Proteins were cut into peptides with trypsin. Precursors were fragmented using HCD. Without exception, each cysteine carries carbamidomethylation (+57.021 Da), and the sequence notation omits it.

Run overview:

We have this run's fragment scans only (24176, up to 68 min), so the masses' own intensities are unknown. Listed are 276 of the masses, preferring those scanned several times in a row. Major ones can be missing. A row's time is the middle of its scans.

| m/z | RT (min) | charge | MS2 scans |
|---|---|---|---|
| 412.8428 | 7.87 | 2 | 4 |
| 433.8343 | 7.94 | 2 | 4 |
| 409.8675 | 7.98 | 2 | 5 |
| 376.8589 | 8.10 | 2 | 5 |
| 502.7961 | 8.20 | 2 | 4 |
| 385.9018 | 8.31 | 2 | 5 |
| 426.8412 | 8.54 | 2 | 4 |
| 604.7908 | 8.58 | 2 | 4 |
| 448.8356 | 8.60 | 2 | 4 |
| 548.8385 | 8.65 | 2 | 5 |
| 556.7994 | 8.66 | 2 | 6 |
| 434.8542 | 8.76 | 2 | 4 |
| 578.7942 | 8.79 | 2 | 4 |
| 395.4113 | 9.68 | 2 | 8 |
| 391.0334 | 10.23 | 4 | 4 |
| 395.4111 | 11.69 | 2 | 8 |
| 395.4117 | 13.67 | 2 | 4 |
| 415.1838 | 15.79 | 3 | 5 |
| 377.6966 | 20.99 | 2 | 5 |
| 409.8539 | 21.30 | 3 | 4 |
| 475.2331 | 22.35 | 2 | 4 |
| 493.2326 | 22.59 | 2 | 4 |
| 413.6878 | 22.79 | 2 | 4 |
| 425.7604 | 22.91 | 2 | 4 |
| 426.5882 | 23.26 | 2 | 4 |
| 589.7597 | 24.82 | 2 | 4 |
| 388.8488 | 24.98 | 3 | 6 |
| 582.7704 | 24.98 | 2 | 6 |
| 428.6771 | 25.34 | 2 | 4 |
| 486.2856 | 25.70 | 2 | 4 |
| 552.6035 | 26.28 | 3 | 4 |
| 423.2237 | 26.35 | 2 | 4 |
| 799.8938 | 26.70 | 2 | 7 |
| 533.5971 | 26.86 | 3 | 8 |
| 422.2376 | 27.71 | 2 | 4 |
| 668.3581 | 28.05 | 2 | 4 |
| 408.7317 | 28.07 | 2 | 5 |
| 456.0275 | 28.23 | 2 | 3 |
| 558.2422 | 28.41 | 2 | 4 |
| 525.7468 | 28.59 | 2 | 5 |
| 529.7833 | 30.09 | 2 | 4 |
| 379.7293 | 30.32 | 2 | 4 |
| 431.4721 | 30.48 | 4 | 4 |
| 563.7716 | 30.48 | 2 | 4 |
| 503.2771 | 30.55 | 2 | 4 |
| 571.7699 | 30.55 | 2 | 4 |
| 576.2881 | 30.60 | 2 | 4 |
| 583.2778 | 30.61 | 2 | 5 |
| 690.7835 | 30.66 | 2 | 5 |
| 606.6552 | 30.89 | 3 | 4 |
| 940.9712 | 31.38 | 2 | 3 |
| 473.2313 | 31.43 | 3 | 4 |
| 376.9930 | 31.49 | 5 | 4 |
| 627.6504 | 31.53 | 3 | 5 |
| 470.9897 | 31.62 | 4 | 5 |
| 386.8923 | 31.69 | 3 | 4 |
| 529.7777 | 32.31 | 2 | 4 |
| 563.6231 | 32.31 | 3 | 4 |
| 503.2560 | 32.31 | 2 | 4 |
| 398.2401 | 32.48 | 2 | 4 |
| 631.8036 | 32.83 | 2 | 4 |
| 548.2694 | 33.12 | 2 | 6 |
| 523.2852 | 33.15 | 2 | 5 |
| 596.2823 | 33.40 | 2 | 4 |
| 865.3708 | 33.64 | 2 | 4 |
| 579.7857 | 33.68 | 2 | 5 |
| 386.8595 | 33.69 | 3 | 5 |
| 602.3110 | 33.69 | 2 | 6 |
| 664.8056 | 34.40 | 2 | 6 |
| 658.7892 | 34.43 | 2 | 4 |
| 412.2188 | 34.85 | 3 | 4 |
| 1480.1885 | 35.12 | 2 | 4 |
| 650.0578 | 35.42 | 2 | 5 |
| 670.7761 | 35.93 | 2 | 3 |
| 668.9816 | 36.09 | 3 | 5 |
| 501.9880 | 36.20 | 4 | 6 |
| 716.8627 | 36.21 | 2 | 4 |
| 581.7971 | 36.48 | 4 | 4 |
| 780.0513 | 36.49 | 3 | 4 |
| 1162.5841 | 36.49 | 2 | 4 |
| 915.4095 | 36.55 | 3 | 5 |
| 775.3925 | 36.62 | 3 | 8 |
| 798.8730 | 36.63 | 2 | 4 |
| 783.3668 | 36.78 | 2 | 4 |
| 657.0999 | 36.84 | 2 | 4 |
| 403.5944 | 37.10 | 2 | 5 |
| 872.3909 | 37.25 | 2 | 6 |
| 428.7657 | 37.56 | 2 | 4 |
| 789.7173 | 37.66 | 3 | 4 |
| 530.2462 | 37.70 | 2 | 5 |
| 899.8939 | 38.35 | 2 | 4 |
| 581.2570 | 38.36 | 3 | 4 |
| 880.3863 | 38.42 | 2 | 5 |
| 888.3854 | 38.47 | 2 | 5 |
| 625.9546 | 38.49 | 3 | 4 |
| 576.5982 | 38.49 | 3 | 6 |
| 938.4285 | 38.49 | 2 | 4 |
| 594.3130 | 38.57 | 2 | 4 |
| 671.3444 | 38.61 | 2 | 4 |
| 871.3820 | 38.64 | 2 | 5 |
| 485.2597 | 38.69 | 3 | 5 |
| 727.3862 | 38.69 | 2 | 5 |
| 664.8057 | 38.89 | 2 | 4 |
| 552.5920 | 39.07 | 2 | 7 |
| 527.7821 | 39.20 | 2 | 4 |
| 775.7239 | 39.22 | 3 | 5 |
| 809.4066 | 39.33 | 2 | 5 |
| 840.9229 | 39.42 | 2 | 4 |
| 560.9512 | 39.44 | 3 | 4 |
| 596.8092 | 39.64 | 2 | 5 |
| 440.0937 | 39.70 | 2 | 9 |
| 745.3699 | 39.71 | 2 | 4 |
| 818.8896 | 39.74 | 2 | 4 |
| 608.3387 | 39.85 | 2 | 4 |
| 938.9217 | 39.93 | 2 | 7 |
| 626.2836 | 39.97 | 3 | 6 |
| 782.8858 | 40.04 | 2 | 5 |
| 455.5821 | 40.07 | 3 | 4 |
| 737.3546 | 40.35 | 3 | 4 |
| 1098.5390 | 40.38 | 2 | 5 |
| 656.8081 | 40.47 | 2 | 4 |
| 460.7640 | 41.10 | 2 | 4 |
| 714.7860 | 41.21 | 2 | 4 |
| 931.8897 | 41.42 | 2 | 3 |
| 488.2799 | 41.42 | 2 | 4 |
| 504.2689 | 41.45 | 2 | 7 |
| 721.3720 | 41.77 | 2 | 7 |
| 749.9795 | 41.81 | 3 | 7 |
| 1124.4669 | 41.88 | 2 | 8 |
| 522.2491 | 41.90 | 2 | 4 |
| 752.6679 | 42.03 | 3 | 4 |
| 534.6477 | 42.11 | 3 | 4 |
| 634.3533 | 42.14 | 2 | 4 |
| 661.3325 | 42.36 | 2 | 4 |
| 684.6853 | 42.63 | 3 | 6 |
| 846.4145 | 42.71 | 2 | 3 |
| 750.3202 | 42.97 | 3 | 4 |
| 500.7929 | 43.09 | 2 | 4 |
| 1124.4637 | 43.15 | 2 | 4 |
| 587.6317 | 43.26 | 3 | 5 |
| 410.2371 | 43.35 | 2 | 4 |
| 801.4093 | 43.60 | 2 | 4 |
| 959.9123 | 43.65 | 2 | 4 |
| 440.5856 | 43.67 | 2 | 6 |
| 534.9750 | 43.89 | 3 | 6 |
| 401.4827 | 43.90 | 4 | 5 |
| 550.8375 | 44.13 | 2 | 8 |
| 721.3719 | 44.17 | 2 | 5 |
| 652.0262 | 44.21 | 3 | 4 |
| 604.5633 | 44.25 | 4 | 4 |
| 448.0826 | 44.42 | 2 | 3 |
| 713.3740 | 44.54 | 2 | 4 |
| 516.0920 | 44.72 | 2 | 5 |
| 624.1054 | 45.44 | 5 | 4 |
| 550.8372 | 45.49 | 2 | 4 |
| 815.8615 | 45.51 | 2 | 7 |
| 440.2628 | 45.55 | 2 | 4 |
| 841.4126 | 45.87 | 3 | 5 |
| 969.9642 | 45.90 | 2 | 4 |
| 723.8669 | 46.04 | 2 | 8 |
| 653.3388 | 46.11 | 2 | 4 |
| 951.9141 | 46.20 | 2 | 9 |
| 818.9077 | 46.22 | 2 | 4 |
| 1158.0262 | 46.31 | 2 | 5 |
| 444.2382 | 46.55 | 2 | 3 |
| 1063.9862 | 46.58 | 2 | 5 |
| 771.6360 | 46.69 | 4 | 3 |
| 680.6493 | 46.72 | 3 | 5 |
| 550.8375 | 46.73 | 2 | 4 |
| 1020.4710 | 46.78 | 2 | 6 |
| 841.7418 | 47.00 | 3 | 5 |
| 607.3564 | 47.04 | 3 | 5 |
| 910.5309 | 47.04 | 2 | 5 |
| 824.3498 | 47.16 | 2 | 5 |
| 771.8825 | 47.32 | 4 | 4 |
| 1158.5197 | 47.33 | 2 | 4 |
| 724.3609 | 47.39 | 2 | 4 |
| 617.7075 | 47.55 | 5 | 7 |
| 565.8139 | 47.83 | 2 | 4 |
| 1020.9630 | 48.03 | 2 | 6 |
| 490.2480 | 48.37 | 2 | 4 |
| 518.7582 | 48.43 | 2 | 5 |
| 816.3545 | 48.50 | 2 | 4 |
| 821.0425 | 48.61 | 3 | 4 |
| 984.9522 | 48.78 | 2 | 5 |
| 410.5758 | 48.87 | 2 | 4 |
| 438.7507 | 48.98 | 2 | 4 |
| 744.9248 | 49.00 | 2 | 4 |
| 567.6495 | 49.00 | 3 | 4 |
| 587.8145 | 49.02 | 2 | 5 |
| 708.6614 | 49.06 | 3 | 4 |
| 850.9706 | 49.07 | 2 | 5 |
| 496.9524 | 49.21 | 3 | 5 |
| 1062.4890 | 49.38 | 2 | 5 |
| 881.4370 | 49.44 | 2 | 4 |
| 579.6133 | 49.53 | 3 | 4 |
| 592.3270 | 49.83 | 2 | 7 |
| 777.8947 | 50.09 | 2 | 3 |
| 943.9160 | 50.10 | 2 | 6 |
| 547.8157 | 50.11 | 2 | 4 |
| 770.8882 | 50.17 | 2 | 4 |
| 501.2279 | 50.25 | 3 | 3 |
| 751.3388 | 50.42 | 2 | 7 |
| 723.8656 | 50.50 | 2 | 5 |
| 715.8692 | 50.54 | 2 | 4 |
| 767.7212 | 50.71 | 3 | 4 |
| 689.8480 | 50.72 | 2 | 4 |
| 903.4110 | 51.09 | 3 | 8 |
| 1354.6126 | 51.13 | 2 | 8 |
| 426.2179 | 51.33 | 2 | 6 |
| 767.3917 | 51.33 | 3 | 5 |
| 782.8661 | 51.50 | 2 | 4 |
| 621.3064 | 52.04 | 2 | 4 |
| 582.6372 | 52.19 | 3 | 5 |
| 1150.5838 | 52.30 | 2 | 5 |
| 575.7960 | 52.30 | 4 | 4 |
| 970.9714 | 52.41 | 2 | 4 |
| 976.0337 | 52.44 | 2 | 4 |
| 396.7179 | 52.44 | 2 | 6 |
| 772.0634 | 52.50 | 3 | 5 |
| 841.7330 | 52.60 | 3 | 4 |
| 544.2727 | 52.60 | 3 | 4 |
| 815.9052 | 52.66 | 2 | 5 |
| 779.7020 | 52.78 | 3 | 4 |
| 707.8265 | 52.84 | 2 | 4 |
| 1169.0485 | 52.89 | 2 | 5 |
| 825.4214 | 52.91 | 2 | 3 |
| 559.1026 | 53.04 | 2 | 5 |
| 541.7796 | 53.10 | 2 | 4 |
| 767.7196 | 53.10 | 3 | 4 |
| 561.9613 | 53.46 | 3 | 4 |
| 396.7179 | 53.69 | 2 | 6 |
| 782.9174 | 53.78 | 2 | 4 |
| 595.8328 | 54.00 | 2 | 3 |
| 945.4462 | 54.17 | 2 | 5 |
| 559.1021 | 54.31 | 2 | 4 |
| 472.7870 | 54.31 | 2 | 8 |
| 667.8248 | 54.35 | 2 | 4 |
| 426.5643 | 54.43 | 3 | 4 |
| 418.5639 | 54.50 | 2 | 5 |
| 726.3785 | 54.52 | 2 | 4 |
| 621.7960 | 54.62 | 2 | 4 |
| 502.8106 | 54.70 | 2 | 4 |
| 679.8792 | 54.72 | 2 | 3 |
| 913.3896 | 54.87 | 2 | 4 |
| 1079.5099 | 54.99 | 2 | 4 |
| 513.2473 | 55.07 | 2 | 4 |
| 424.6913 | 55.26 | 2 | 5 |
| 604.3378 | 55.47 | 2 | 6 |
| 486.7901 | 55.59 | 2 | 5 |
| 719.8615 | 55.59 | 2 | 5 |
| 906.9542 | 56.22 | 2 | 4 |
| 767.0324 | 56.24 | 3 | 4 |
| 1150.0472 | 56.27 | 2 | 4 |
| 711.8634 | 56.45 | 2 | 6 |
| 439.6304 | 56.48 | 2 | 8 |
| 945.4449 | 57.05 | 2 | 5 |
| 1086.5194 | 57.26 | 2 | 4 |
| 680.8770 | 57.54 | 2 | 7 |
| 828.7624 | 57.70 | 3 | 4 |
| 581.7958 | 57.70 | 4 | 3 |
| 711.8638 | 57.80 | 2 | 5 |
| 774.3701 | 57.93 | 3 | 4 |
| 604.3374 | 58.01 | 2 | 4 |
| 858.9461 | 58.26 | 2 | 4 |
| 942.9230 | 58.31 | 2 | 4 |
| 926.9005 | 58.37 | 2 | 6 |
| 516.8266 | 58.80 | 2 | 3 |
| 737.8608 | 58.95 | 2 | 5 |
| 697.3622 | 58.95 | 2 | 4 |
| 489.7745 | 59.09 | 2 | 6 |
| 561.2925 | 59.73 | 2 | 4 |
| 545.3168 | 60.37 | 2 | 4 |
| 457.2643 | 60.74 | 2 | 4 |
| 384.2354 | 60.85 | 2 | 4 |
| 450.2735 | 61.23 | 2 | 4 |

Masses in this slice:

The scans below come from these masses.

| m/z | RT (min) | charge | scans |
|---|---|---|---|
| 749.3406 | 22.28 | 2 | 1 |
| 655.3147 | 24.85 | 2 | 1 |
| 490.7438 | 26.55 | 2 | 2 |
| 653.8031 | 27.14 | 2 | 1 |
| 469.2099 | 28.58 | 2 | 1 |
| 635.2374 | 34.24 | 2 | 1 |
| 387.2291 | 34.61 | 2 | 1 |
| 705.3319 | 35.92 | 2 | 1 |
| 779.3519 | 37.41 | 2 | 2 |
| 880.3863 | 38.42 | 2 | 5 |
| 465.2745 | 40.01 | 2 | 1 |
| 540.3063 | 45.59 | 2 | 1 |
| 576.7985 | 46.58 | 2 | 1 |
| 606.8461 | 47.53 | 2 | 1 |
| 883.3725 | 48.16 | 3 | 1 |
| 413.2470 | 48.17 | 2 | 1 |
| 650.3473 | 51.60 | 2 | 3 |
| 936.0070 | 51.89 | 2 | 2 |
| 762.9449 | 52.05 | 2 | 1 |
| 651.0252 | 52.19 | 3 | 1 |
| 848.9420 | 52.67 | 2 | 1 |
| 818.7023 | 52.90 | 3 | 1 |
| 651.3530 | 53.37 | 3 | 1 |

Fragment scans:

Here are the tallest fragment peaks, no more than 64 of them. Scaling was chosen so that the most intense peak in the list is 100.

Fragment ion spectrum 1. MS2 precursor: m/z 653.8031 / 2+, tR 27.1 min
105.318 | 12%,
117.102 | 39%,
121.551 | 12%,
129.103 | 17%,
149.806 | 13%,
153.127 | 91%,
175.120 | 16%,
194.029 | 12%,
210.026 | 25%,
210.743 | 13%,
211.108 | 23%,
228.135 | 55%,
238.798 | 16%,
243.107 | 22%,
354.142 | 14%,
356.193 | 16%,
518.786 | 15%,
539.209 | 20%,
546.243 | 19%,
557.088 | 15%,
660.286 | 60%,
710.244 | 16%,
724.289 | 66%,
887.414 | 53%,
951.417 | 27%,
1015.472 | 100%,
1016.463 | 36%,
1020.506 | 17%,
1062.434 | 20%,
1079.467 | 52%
Peak labels:
175.120	y_1
211.108	b_2-17
228.135	b_2
356.193	b_3
539.209	y_4
546.243	y_5-64
660.286	y_6-64
724.289	y_6
887.414	y_8-64
951.417	y_8
1015.472	y_9-64
1079.467	y_9
Candidates:
1. VQQNINACGM[+15.9949]R 0.99

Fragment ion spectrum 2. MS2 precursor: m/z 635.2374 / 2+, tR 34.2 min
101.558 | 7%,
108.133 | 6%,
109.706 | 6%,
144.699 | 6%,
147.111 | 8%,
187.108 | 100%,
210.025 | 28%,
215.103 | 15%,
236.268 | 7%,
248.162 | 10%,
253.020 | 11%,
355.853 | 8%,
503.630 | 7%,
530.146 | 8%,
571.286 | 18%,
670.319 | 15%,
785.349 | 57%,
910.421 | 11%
Peak labels: none
Candidates: none found

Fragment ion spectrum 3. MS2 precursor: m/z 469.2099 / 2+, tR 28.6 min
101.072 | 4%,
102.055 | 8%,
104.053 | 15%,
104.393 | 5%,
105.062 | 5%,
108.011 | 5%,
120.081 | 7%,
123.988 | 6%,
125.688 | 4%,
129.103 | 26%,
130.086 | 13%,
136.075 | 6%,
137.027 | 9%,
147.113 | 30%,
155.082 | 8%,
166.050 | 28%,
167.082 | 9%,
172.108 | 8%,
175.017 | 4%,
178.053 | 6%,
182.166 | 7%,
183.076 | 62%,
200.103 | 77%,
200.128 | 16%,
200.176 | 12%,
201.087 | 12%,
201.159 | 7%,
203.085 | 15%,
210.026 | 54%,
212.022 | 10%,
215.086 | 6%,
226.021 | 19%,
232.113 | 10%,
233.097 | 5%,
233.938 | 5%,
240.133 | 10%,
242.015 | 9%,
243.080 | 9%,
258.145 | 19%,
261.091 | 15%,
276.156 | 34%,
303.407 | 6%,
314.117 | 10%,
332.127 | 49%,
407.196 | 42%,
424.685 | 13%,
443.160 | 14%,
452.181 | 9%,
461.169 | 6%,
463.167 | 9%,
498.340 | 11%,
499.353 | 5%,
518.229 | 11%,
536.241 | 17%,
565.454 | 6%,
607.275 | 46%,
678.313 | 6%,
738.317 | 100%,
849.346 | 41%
Peak labels:
101.072	imm. Q
102.055	imm. E
104.053	imm. M
129.103	y_1-18
130.086	y_1-17
147.113	y_1
172.108	a_2
183.076	b_2-17
200.103	b_2
201.087	int(AE)
203.085	int(MA)
233.097	int(EM-28)
243.080	int(EM-18)
258.145	y_2-18
261.091	int(EM)
276.156	y_2
314.117	b_3-17
332.127	int(MAE)
407.196	y_3
424.685	y_7-18(2+)
461.169	int(AEME)
463.167	int(MAEM)
518.229	y_4-18
536.241	y_4
607.275	y_5
738.317	y_6
849.346	y_7-17
Candidates:
1. AQMAEMEK 0.99

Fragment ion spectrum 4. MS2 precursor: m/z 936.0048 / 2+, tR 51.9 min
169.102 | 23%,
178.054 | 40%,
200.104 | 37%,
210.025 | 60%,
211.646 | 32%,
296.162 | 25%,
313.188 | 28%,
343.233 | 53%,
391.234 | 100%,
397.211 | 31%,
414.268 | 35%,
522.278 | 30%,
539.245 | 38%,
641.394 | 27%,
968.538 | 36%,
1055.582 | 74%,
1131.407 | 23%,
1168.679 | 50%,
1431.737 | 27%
Peak labels:
200.104	b_2
296.162	b_3-17
313.188	b_3
343.233	y_3
414.268	y_4
539.245	b_5-17
641.394	y_6
968.538	y_9
1055.582	y_10
1168.679	y_11
Candidates:
1. QALQDFLSAQQVQAPVK 0.99

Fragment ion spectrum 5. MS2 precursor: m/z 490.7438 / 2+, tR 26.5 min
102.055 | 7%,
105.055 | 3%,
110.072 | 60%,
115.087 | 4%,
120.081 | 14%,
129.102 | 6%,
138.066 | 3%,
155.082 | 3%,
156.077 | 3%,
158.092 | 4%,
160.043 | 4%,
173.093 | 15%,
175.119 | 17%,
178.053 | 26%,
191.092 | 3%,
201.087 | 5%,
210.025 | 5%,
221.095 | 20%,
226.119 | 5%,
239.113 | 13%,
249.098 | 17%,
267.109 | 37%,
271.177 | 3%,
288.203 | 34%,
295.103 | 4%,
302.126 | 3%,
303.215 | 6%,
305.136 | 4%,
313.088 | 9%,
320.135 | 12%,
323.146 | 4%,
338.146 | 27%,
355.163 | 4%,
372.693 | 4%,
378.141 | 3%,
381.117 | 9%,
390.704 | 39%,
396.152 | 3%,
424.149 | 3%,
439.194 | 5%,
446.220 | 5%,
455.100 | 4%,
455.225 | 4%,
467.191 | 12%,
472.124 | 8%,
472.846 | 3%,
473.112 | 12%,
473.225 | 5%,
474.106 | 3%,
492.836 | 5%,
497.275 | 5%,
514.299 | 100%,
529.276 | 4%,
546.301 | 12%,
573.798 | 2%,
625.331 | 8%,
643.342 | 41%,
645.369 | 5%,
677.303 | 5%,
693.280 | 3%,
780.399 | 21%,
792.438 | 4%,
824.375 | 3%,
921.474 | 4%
Peak labels:
102.055	imm. E
110.072	imm. H
158.092	y_1-17
173.093	a_2
175.119	y_1
201.087	b_2
239.113	int(EH-28)
249.098	int(EH-18)
267.109	int(EH)
271.177	y_2-17
288.203	y_2
320.135	b_3-18
338.146	b_3
378.141	int(EHE-18)
390.704	y_6(2+)
396.152	int(EHE)
439.194	a_4
446.220	y_7-18(2+)
455.225	y_7(2+)
467.191	b_4
497.275	y_4-17
514.299	y_4
625.331	y_5-18
643.342	y_5
693.280	b_6
780.399	y_6
Candidates:
1. AEHEPELR 0.99

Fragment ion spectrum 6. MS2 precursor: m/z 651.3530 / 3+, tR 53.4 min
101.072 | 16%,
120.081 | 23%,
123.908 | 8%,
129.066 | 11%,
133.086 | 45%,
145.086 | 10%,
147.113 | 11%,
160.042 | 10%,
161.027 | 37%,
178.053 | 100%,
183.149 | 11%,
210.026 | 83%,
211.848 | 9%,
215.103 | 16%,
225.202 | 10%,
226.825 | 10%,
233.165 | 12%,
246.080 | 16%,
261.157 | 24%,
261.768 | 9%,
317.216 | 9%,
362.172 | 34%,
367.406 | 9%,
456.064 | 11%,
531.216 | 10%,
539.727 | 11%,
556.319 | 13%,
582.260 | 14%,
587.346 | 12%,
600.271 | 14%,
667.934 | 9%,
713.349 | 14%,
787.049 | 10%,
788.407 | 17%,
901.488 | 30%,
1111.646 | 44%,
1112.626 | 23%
Peak labels:
101.072	a_2
129.066	b_2
147.113	y_1
317.216	y_3
556.319	y_10(2+)
582.260	b_8-18
600.271	b_8
713.349	b_9
788.407	y_7
901.488	y_8
1111.646	y_10
Candidates:
1. AGGSAGAQLQPLLDN[+0.9840]QIGLK 0.70
2. AGGSAGAQLQPLLDNQ[+0.9840]IGLK 0.15

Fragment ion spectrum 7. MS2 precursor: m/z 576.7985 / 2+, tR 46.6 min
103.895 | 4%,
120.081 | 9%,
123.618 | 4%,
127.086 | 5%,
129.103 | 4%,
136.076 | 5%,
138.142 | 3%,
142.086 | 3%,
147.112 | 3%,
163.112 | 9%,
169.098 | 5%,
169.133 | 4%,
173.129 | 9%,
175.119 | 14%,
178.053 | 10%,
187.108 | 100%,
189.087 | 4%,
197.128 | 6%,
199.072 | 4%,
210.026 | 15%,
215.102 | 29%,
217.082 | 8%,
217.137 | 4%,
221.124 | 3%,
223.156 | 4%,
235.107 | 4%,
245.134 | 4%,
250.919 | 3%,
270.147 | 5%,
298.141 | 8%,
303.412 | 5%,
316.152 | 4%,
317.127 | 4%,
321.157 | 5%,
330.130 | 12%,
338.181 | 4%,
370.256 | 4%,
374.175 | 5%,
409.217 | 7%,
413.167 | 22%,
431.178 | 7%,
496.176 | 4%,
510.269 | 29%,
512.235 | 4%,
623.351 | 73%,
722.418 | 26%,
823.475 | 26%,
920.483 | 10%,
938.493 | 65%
Peak labels:
136.076	imm. Y
175.119	y_1
187.108	a_2
189.087	int(DT-28)
199.072	int(DT-18)
215.102	b_2
217.082	int(DT)
235.107	int(AY)
298.141	int(VDT-18)
316.152	int(VDT)
321.157	y_2-17
330.130	b_3
338.181	y_2
409.217	y_3
413.167	b_4-18
431.178	b_4
510.269	y_4
512.235	b_5-18
623.351	y_5
722.418	y_6
823.475	y_7
920.483	y_8-18
938.493	y_8
Candidates:
1. DVDTVITAYR 0.99

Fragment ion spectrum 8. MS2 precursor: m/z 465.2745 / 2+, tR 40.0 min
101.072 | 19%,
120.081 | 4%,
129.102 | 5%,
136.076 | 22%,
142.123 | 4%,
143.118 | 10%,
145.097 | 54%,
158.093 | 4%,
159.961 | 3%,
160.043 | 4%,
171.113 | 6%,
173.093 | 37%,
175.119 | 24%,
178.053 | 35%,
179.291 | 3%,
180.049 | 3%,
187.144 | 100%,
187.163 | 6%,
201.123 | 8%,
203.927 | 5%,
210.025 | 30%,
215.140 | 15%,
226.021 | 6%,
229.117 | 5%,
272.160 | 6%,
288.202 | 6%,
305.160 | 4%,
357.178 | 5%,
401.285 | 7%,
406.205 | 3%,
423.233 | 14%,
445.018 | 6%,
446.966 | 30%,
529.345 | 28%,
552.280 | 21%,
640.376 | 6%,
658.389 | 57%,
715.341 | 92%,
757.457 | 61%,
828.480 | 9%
Peak labels:
101.072	imm. Q
145.097	a_2
158.093	y_1-17
173.093	b_2
175.119	y_1
272.160	b_3
288.202	y_2
357.178	int(VEQ)
401.285	y_3
529.345	y_4
640.376	y_5-18
658.389	y_5
757.457	y_6
Candidates:
1. TAVEQILR 0.99

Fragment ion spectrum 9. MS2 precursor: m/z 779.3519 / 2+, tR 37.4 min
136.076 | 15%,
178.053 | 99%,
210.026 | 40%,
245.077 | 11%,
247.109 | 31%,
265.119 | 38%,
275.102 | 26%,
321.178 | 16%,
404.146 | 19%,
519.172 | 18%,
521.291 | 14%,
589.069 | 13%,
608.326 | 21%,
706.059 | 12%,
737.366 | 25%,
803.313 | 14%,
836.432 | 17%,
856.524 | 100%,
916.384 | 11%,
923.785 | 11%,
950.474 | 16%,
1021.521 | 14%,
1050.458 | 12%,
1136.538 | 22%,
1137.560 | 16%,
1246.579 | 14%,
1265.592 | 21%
Peak labels:
136.076	imm. Y
245.077	int(ED)
265.119	a_2
275.102	b_2-18
321.178	y_3
404.146	b_3-18
519.172	b_4-18
521.291	y_5
608.326	y_6
737.366	y_7
803.313	b_7-18
836.432	y_8
950.474	y_9
1021.521	y_10
1136.538	y_11
1265.592	y_12
Candidates:
1. EYEDANVESSLSSK 0.99

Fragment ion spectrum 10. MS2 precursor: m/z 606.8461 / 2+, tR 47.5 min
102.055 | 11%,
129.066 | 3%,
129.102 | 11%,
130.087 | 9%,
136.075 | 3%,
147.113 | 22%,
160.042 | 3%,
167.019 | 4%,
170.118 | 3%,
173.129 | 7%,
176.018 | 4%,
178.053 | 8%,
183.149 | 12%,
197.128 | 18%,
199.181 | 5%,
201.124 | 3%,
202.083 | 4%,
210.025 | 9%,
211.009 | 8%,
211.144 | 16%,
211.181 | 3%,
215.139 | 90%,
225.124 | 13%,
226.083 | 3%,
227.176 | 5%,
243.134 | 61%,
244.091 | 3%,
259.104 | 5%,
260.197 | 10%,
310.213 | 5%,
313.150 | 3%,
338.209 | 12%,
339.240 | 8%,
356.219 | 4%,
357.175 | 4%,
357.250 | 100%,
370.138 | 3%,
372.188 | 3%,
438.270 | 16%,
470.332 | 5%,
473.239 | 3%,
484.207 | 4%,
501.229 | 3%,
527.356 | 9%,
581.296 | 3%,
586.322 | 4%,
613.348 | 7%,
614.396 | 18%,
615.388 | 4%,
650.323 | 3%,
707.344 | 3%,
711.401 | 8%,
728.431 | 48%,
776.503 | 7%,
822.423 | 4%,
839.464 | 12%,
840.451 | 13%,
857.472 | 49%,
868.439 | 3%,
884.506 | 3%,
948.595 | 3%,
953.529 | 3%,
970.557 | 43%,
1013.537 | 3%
Peak labels:
102.055	a_1
129.102	y_1-18
130.087	y_1-17
147.113	y_1
183.149	int(LP-28)
199.181	int(LL-28)
202.083	int(NS)
211.144	int(LP)
215.139	a_2
225.124	b_2-18
226.083	int(EN-18)
227.176	int(LL)
243.134	b_2
244.091	int(EN)
259.104	int(NSG)
260.197	y_2
338.209	b_3-18
339.240	y_3-18
356.219	b_3
357.175	int(LEN)
357.250	y_3
372.188	int(NSGL)
470.332	y_4
527.356	y_5
581.296	b_5-18
711.401	y_7-17
728.431	y_7
839.464	y_8-18
840.451	y_8-17
857.472	y_8
953.529	y_9-17
970.557	y_9
Candidates:
1. ELLENSGLPLK 0.99

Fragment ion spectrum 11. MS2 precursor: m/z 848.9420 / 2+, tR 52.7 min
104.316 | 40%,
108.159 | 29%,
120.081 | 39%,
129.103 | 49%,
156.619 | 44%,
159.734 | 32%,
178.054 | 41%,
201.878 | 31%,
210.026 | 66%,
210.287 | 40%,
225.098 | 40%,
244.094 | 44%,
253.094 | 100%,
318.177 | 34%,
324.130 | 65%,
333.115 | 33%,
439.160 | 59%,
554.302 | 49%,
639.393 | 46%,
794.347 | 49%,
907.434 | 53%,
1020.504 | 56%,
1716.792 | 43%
Peak labels:
129.103	y_1-18
225.098	a_2
244.094	int(DQ)
253.094	b_2
318.177	y_3
324.130	b_3
439.160	b_4
794.347	b_7
907.434	b_8
1020.504	b_9
Candidates:
1. DHADQNILIM[+15.9949]LVGNK 0.99

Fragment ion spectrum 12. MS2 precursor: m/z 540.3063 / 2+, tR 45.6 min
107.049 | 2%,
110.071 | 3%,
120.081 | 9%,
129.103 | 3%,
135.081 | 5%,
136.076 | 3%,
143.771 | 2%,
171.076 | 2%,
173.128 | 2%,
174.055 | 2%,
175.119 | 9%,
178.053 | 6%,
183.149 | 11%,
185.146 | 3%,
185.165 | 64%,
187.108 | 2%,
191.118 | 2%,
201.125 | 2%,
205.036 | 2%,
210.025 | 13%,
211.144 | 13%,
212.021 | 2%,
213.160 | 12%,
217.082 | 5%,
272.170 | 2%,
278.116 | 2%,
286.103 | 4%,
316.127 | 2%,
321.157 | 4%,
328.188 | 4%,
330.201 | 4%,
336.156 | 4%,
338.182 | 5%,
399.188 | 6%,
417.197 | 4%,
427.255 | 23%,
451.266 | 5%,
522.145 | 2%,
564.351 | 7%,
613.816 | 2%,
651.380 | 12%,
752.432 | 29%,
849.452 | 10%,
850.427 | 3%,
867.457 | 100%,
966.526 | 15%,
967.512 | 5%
Peak labels:
136.076	imm. Y
173.128	int(SL-28)
175.119	y_1
185.165	a_2
201.125	int(SL)
213.160	b_2
217.082	int(DT)
321.157	y_2-17
328.188	b_3
338.182	y_2
417.197	int(DTSL)
451.266	y_3
564.351	y_4
651.380	y_5
752.432	y_6
849.452	y_7-18
850.427	y_7-17
867.457	y_7
966.526	y_8
Candidates:
1. LVDTSLIYR 0.99

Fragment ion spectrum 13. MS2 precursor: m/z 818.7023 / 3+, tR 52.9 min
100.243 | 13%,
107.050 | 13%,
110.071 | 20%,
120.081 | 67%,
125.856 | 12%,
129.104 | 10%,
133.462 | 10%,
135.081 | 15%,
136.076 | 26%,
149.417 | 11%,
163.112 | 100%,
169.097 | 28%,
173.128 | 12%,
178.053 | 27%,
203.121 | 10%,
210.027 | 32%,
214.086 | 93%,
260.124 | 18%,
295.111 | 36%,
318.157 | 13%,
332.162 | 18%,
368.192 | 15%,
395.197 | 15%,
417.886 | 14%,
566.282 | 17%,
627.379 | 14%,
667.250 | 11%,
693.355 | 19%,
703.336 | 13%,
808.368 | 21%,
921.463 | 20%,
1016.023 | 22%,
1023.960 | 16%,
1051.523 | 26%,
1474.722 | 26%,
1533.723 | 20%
Peak labels:
110.071	imm. H
120.081	imm. F
295.111	b_2
667.250	b_11(2+)
693.355	y_6
808.368	y_7
921.463	y_8
1023.960	y_18(2+)
1533.723	y_14
Candidates:
1. FM[+15.9949]IDCTHPAEDSILDVGNFEK 0.90

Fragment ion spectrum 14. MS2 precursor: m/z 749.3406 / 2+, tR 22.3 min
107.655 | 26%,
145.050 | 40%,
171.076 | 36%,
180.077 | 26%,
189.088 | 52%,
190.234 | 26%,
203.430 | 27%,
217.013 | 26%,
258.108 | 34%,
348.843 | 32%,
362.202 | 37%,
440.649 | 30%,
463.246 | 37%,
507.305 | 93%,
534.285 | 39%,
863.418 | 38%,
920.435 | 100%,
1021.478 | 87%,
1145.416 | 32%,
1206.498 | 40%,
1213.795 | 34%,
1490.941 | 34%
Peak labels:
171.076	b_2-18
189.088	b_2
258.108	b_3-18
362.202	y_3
463.246	y_4
534.285	y_5
863.418	y_8
920.435	y_9
1021.478	y_10
1206.498	b_13-17
Candidates:
1. STSSNTGSQNATSQK 0.99

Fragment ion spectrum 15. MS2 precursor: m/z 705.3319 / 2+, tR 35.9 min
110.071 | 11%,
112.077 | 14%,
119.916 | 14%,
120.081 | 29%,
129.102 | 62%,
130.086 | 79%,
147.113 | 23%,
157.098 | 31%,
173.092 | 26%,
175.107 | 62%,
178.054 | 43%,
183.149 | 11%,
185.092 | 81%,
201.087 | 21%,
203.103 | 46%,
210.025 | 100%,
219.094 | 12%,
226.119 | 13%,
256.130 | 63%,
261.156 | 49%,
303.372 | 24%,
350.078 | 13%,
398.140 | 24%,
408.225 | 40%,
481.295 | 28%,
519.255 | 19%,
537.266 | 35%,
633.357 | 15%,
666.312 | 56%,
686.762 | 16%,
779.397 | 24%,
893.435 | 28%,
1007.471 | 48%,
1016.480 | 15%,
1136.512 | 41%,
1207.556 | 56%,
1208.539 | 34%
Peak labels:
120.081	imm. F
129.102	y_1-18
130.086	y_1-17
147.113	y_1
173.092	int(TA)
175.107	a_2
185.092	b_2-18
201.087	int(AE)
203.103	b_2
256.130	b_3-18
261.156	y_2
408.225	y_3
519.255	y_4-18
537.266	y_4
666.312	y_5
779.397	y_6
893.435	y_7
1007.471	y_8
1136.512	y_9
1207.556	y_10
Candidates:
1. TTAENNIEEFNK 0.99

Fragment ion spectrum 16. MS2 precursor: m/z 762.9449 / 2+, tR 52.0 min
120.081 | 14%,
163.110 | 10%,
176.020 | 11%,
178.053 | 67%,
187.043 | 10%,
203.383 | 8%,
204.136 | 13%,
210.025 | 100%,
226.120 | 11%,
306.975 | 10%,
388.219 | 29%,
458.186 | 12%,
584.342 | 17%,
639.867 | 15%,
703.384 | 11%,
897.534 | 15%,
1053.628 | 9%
Peak labels:
120.081	imm. F
204.136	y_2
388.219	y_4
584.342	y_6
639.867	y_13(2+)
897.534	y_9
1053.628	y_11
Candidates:
1. VFPQGVTIVPVPSGK 0.65
2. VFPQGVTVVPLPSGK 0.25

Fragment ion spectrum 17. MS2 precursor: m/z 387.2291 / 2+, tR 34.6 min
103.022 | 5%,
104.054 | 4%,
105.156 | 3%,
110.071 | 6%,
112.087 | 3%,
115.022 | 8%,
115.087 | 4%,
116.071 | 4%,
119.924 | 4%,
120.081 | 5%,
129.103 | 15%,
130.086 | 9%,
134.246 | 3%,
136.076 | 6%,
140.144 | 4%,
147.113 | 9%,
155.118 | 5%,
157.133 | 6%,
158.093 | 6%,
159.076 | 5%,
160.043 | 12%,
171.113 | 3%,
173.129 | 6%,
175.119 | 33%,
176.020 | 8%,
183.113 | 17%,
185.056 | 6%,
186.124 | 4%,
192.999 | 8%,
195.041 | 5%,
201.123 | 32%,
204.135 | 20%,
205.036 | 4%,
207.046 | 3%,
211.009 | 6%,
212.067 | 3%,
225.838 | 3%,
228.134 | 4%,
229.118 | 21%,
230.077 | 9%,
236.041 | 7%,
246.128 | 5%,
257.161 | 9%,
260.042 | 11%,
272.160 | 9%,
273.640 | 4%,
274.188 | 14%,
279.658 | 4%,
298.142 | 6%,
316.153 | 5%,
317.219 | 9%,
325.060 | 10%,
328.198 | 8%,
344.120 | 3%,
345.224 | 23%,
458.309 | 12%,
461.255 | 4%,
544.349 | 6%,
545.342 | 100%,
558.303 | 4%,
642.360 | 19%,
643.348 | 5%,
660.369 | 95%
Peak labels:
112.087	imm. R-17
158.093	y_1-17
171.113	int(AV)
175.119	y_1
201.123	a_2
229.118	b_2
257.161	y_2-17
272.160	int(SLA)
274.188	y_2
298.142	b_3-18
316.153	b_3
328.198	y_3-17
345.224	y_3
458.309	y_4
545.342	y_5
642.360	y_6-18
643.348	y_6-17
660.369	y_6
Candidates:
1. IDSLAVR 0.98

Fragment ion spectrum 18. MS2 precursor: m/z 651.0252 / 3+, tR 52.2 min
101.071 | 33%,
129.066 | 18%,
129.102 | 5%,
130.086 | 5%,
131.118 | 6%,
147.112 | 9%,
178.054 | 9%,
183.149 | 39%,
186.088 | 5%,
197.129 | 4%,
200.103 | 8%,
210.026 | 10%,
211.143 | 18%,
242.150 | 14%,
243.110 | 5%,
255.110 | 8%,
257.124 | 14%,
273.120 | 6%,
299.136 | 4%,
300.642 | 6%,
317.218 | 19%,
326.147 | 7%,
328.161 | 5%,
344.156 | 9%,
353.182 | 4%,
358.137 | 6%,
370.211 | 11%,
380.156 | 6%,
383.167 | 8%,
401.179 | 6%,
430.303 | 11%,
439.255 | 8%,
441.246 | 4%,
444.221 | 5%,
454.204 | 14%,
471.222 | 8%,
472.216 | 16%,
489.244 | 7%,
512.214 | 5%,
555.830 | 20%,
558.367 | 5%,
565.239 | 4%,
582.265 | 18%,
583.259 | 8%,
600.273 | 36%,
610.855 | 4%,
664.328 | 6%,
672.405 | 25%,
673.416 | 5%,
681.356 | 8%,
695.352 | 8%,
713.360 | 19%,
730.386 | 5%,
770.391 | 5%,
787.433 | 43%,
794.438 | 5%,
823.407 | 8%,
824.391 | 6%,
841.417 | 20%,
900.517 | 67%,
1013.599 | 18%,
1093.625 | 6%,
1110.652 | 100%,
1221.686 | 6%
Peak labels:
101.071	a_2
129.066	b_2
129.102	y_1-18
130.086	y_1-17
147.112	y_1
183.149	int(PL-28)
186.088	b_3
200.103	int(AQ)
211.143	int(PL)
242.150	int(QL)
243.110	int(NQ)
255.110	b_4-18
257.124	int(GAQ)
273.120	b_4
317.218	y_3
326.147	b_5-18
328.161	int(AGAQ)
344.156	b_5
358.137	int(DNQ)
370.211	int(QLQ)
383.167	b_6-18
401.179	b_6
430.303	y_4
439.255	int(PLLD)
441.246	int(AQLQ)
444.221	a_7
454.204	b_7-18
471.222	int(LDNQ)
472.216	b_7
555.830	y_10(2+)
558.367	y_5
582.265	b_8-18
600.273	b_8
610.855	y_11-18(2+)
672.405	y_6
681.356	int(PLLDNQ)
695.352	b_9-18
713.360	b_9
787.433	y_7
823.407	b_10-18
824.391	b_10-17
841.417	b_10
900.517	y_8
1013.599	y_9
1093.625	y_10-17
1110.652	y_10
1221.686	y_11-17
Candidates:
1. AGGSAGAQLQPLLDNQIGLK 0.99

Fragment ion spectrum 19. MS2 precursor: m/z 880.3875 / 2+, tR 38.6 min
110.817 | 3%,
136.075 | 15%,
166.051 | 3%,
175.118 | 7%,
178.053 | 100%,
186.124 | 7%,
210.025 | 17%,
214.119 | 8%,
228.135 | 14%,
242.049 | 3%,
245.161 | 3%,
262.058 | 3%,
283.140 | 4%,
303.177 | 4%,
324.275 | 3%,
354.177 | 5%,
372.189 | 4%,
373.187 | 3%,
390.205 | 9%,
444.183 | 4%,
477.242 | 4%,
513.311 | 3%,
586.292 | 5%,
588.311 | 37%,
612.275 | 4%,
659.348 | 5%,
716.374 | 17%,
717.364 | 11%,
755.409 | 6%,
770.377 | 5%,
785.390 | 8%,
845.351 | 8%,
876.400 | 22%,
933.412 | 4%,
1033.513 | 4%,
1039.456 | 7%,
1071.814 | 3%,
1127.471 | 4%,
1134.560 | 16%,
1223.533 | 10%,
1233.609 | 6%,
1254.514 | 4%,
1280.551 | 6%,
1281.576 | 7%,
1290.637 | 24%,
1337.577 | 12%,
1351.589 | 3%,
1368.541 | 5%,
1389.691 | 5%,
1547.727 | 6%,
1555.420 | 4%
Peak labels: none
Candidates: unassigned

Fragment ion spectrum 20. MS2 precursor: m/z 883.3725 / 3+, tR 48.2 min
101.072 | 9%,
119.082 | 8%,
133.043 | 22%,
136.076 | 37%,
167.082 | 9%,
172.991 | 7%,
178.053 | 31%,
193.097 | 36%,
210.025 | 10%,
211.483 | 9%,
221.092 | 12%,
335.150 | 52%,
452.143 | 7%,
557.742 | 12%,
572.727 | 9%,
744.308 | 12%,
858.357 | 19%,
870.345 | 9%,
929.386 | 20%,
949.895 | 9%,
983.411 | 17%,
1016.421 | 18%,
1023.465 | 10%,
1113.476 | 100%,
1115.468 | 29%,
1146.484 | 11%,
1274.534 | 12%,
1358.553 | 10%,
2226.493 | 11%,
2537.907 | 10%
Peak labels:
101.072	imm. Q
133.043	imm. C(cam)
136.076	imm. Y
193.097	a_2
221.092	b_2
335.150	y_2
744.308	y_5
858.357	y_6
870.345	b_8
929.386	y_7
949.895	y_15-17(2+)
983.411	b_9
1016.421	y_8
1113.476	y_9
1146.484	b_10
1274.534	b_11
1358.553	b_12-17
Candidates:
1. GYDDQGPHIYQTCPSANFFDCR 0.99

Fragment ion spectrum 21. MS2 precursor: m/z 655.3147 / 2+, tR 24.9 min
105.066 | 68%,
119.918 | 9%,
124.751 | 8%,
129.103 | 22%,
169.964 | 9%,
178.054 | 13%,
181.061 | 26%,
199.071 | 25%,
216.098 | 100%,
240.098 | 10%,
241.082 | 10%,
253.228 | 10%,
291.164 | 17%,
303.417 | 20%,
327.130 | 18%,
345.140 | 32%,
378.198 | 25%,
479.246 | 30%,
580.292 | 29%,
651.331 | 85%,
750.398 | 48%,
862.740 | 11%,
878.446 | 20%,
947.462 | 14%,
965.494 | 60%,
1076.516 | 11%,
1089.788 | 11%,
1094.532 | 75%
Peak labels:
129.103	y_1-18
199.071	b_2-17
216.098	b_2
291.164	y_3
327.130	b_3-18
345.140	b_3
378.198	y_4
479.246	y_5
580.292	y_6
651.331	y_7
750.398	y_8
965.494	y_10
1076.516	y_11-18
1094.532	y_11
Candidates:
1. SQESQVATTSGSK 0.99

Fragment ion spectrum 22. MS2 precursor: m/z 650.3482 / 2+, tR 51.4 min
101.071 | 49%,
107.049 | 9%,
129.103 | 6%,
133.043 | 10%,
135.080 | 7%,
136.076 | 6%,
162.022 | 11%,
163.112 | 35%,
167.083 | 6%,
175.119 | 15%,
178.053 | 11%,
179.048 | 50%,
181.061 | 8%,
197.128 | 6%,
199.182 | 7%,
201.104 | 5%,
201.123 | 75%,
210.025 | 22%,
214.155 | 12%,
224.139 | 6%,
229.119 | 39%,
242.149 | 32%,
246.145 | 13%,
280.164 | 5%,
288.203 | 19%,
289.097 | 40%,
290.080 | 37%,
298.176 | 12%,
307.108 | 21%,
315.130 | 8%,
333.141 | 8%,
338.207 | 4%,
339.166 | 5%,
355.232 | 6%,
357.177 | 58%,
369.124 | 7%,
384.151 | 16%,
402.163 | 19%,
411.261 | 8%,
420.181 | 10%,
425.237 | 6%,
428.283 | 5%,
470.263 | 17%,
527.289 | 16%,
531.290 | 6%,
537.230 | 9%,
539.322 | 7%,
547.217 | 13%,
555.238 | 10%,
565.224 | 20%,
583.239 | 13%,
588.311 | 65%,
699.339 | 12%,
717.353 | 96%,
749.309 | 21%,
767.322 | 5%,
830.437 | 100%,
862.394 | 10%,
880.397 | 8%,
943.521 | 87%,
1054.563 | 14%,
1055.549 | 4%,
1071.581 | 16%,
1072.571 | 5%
Peak labels:
101.071	imm. Q
175.119	y_1
201.123	a_2
214.155	int(LQ-28)
229.119	b_2
242.149	int(LQ)
288.203	y_2
339.166	b_3-18
355.232	int(LQL)
357.177	b_3
470.263	b_4
527.289	y_9-18(2+)
531.290	y_4
588.311	y_5
699.339	y_6-18
717.353	y_6
830.437	y_7
943.521	y_8
1054.563	y_9-17
1071.581	y_9
Candidates:
1. DLQLLEGNEIR 0.99

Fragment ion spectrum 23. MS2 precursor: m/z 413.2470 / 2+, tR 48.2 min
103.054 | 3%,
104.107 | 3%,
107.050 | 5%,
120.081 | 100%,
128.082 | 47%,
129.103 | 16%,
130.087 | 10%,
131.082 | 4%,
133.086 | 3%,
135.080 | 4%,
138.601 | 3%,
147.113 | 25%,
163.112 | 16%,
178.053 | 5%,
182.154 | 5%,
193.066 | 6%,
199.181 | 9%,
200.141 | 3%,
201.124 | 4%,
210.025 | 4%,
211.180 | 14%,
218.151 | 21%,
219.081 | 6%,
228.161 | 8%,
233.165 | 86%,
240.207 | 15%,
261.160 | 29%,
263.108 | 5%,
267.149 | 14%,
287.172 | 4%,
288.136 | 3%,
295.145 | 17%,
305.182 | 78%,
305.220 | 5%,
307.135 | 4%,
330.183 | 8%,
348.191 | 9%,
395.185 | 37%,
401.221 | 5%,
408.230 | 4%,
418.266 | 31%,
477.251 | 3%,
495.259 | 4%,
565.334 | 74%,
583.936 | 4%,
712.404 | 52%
Peak labels:
120.081	imm. F
129.103	y_1-18
130.087	y_1-17
147.113	y_1
200.141	y_2-18
201.124	y_2-17
218.151	y_2
233.165	a_2
261.160	b_2
267.149	int(FF-28)
287.172	y_3-18
295.145	int(FF)
305.182	y_3
348.191	y_6-17(2+)
408.230	b_3
418.266	y_4
495.259	int(FFIS)
565.334	y_5
712.404	y_6
Candidates:
1. IFFISAK 0.99

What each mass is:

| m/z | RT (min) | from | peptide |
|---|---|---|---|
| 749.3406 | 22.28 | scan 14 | STSSNTGSQNATSQK |
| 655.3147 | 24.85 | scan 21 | SQESQVATTSGSK |
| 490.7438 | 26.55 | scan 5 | AEHEPELR |
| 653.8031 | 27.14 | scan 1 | VQQNINACGM[+15.9949]R |
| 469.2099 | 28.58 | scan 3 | AQMAEMEK |
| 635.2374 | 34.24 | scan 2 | no label |
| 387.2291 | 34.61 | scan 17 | IDSLAVR |
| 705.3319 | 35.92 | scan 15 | TTAENNIEEFNK |
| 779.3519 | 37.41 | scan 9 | EYEDANVESSLSSK |
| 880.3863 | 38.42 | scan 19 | no label |
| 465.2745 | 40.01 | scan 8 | TAVEQILR |
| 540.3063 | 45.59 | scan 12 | LVDTSLIYR |
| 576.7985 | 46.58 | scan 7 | DVDTVITAYR |
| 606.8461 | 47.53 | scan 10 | ELLENSGLPLK |
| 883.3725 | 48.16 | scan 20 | GYDDQGPHIYQTCPSANFFDCR |
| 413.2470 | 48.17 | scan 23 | IFFISAK |
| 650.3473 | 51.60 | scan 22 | DLQLLEGNEIR |
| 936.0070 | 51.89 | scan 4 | QALQDFLSAQQVQAPVK |
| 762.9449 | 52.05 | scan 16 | VFPQGVTIVPVPSGK (uncertain) |
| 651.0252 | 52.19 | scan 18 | AGGSAGAQLQPLLDNQIGLK |
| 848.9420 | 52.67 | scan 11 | DHADQNILIM[+15.9949]LVGNK |
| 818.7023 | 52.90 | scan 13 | FM[+15.9949]IDCTHPAEDSILDVGNFEK |
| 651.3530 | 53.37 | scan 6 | AGGSAGAQLQPLLDN[+0.9840]QIGLK (site uncertain) |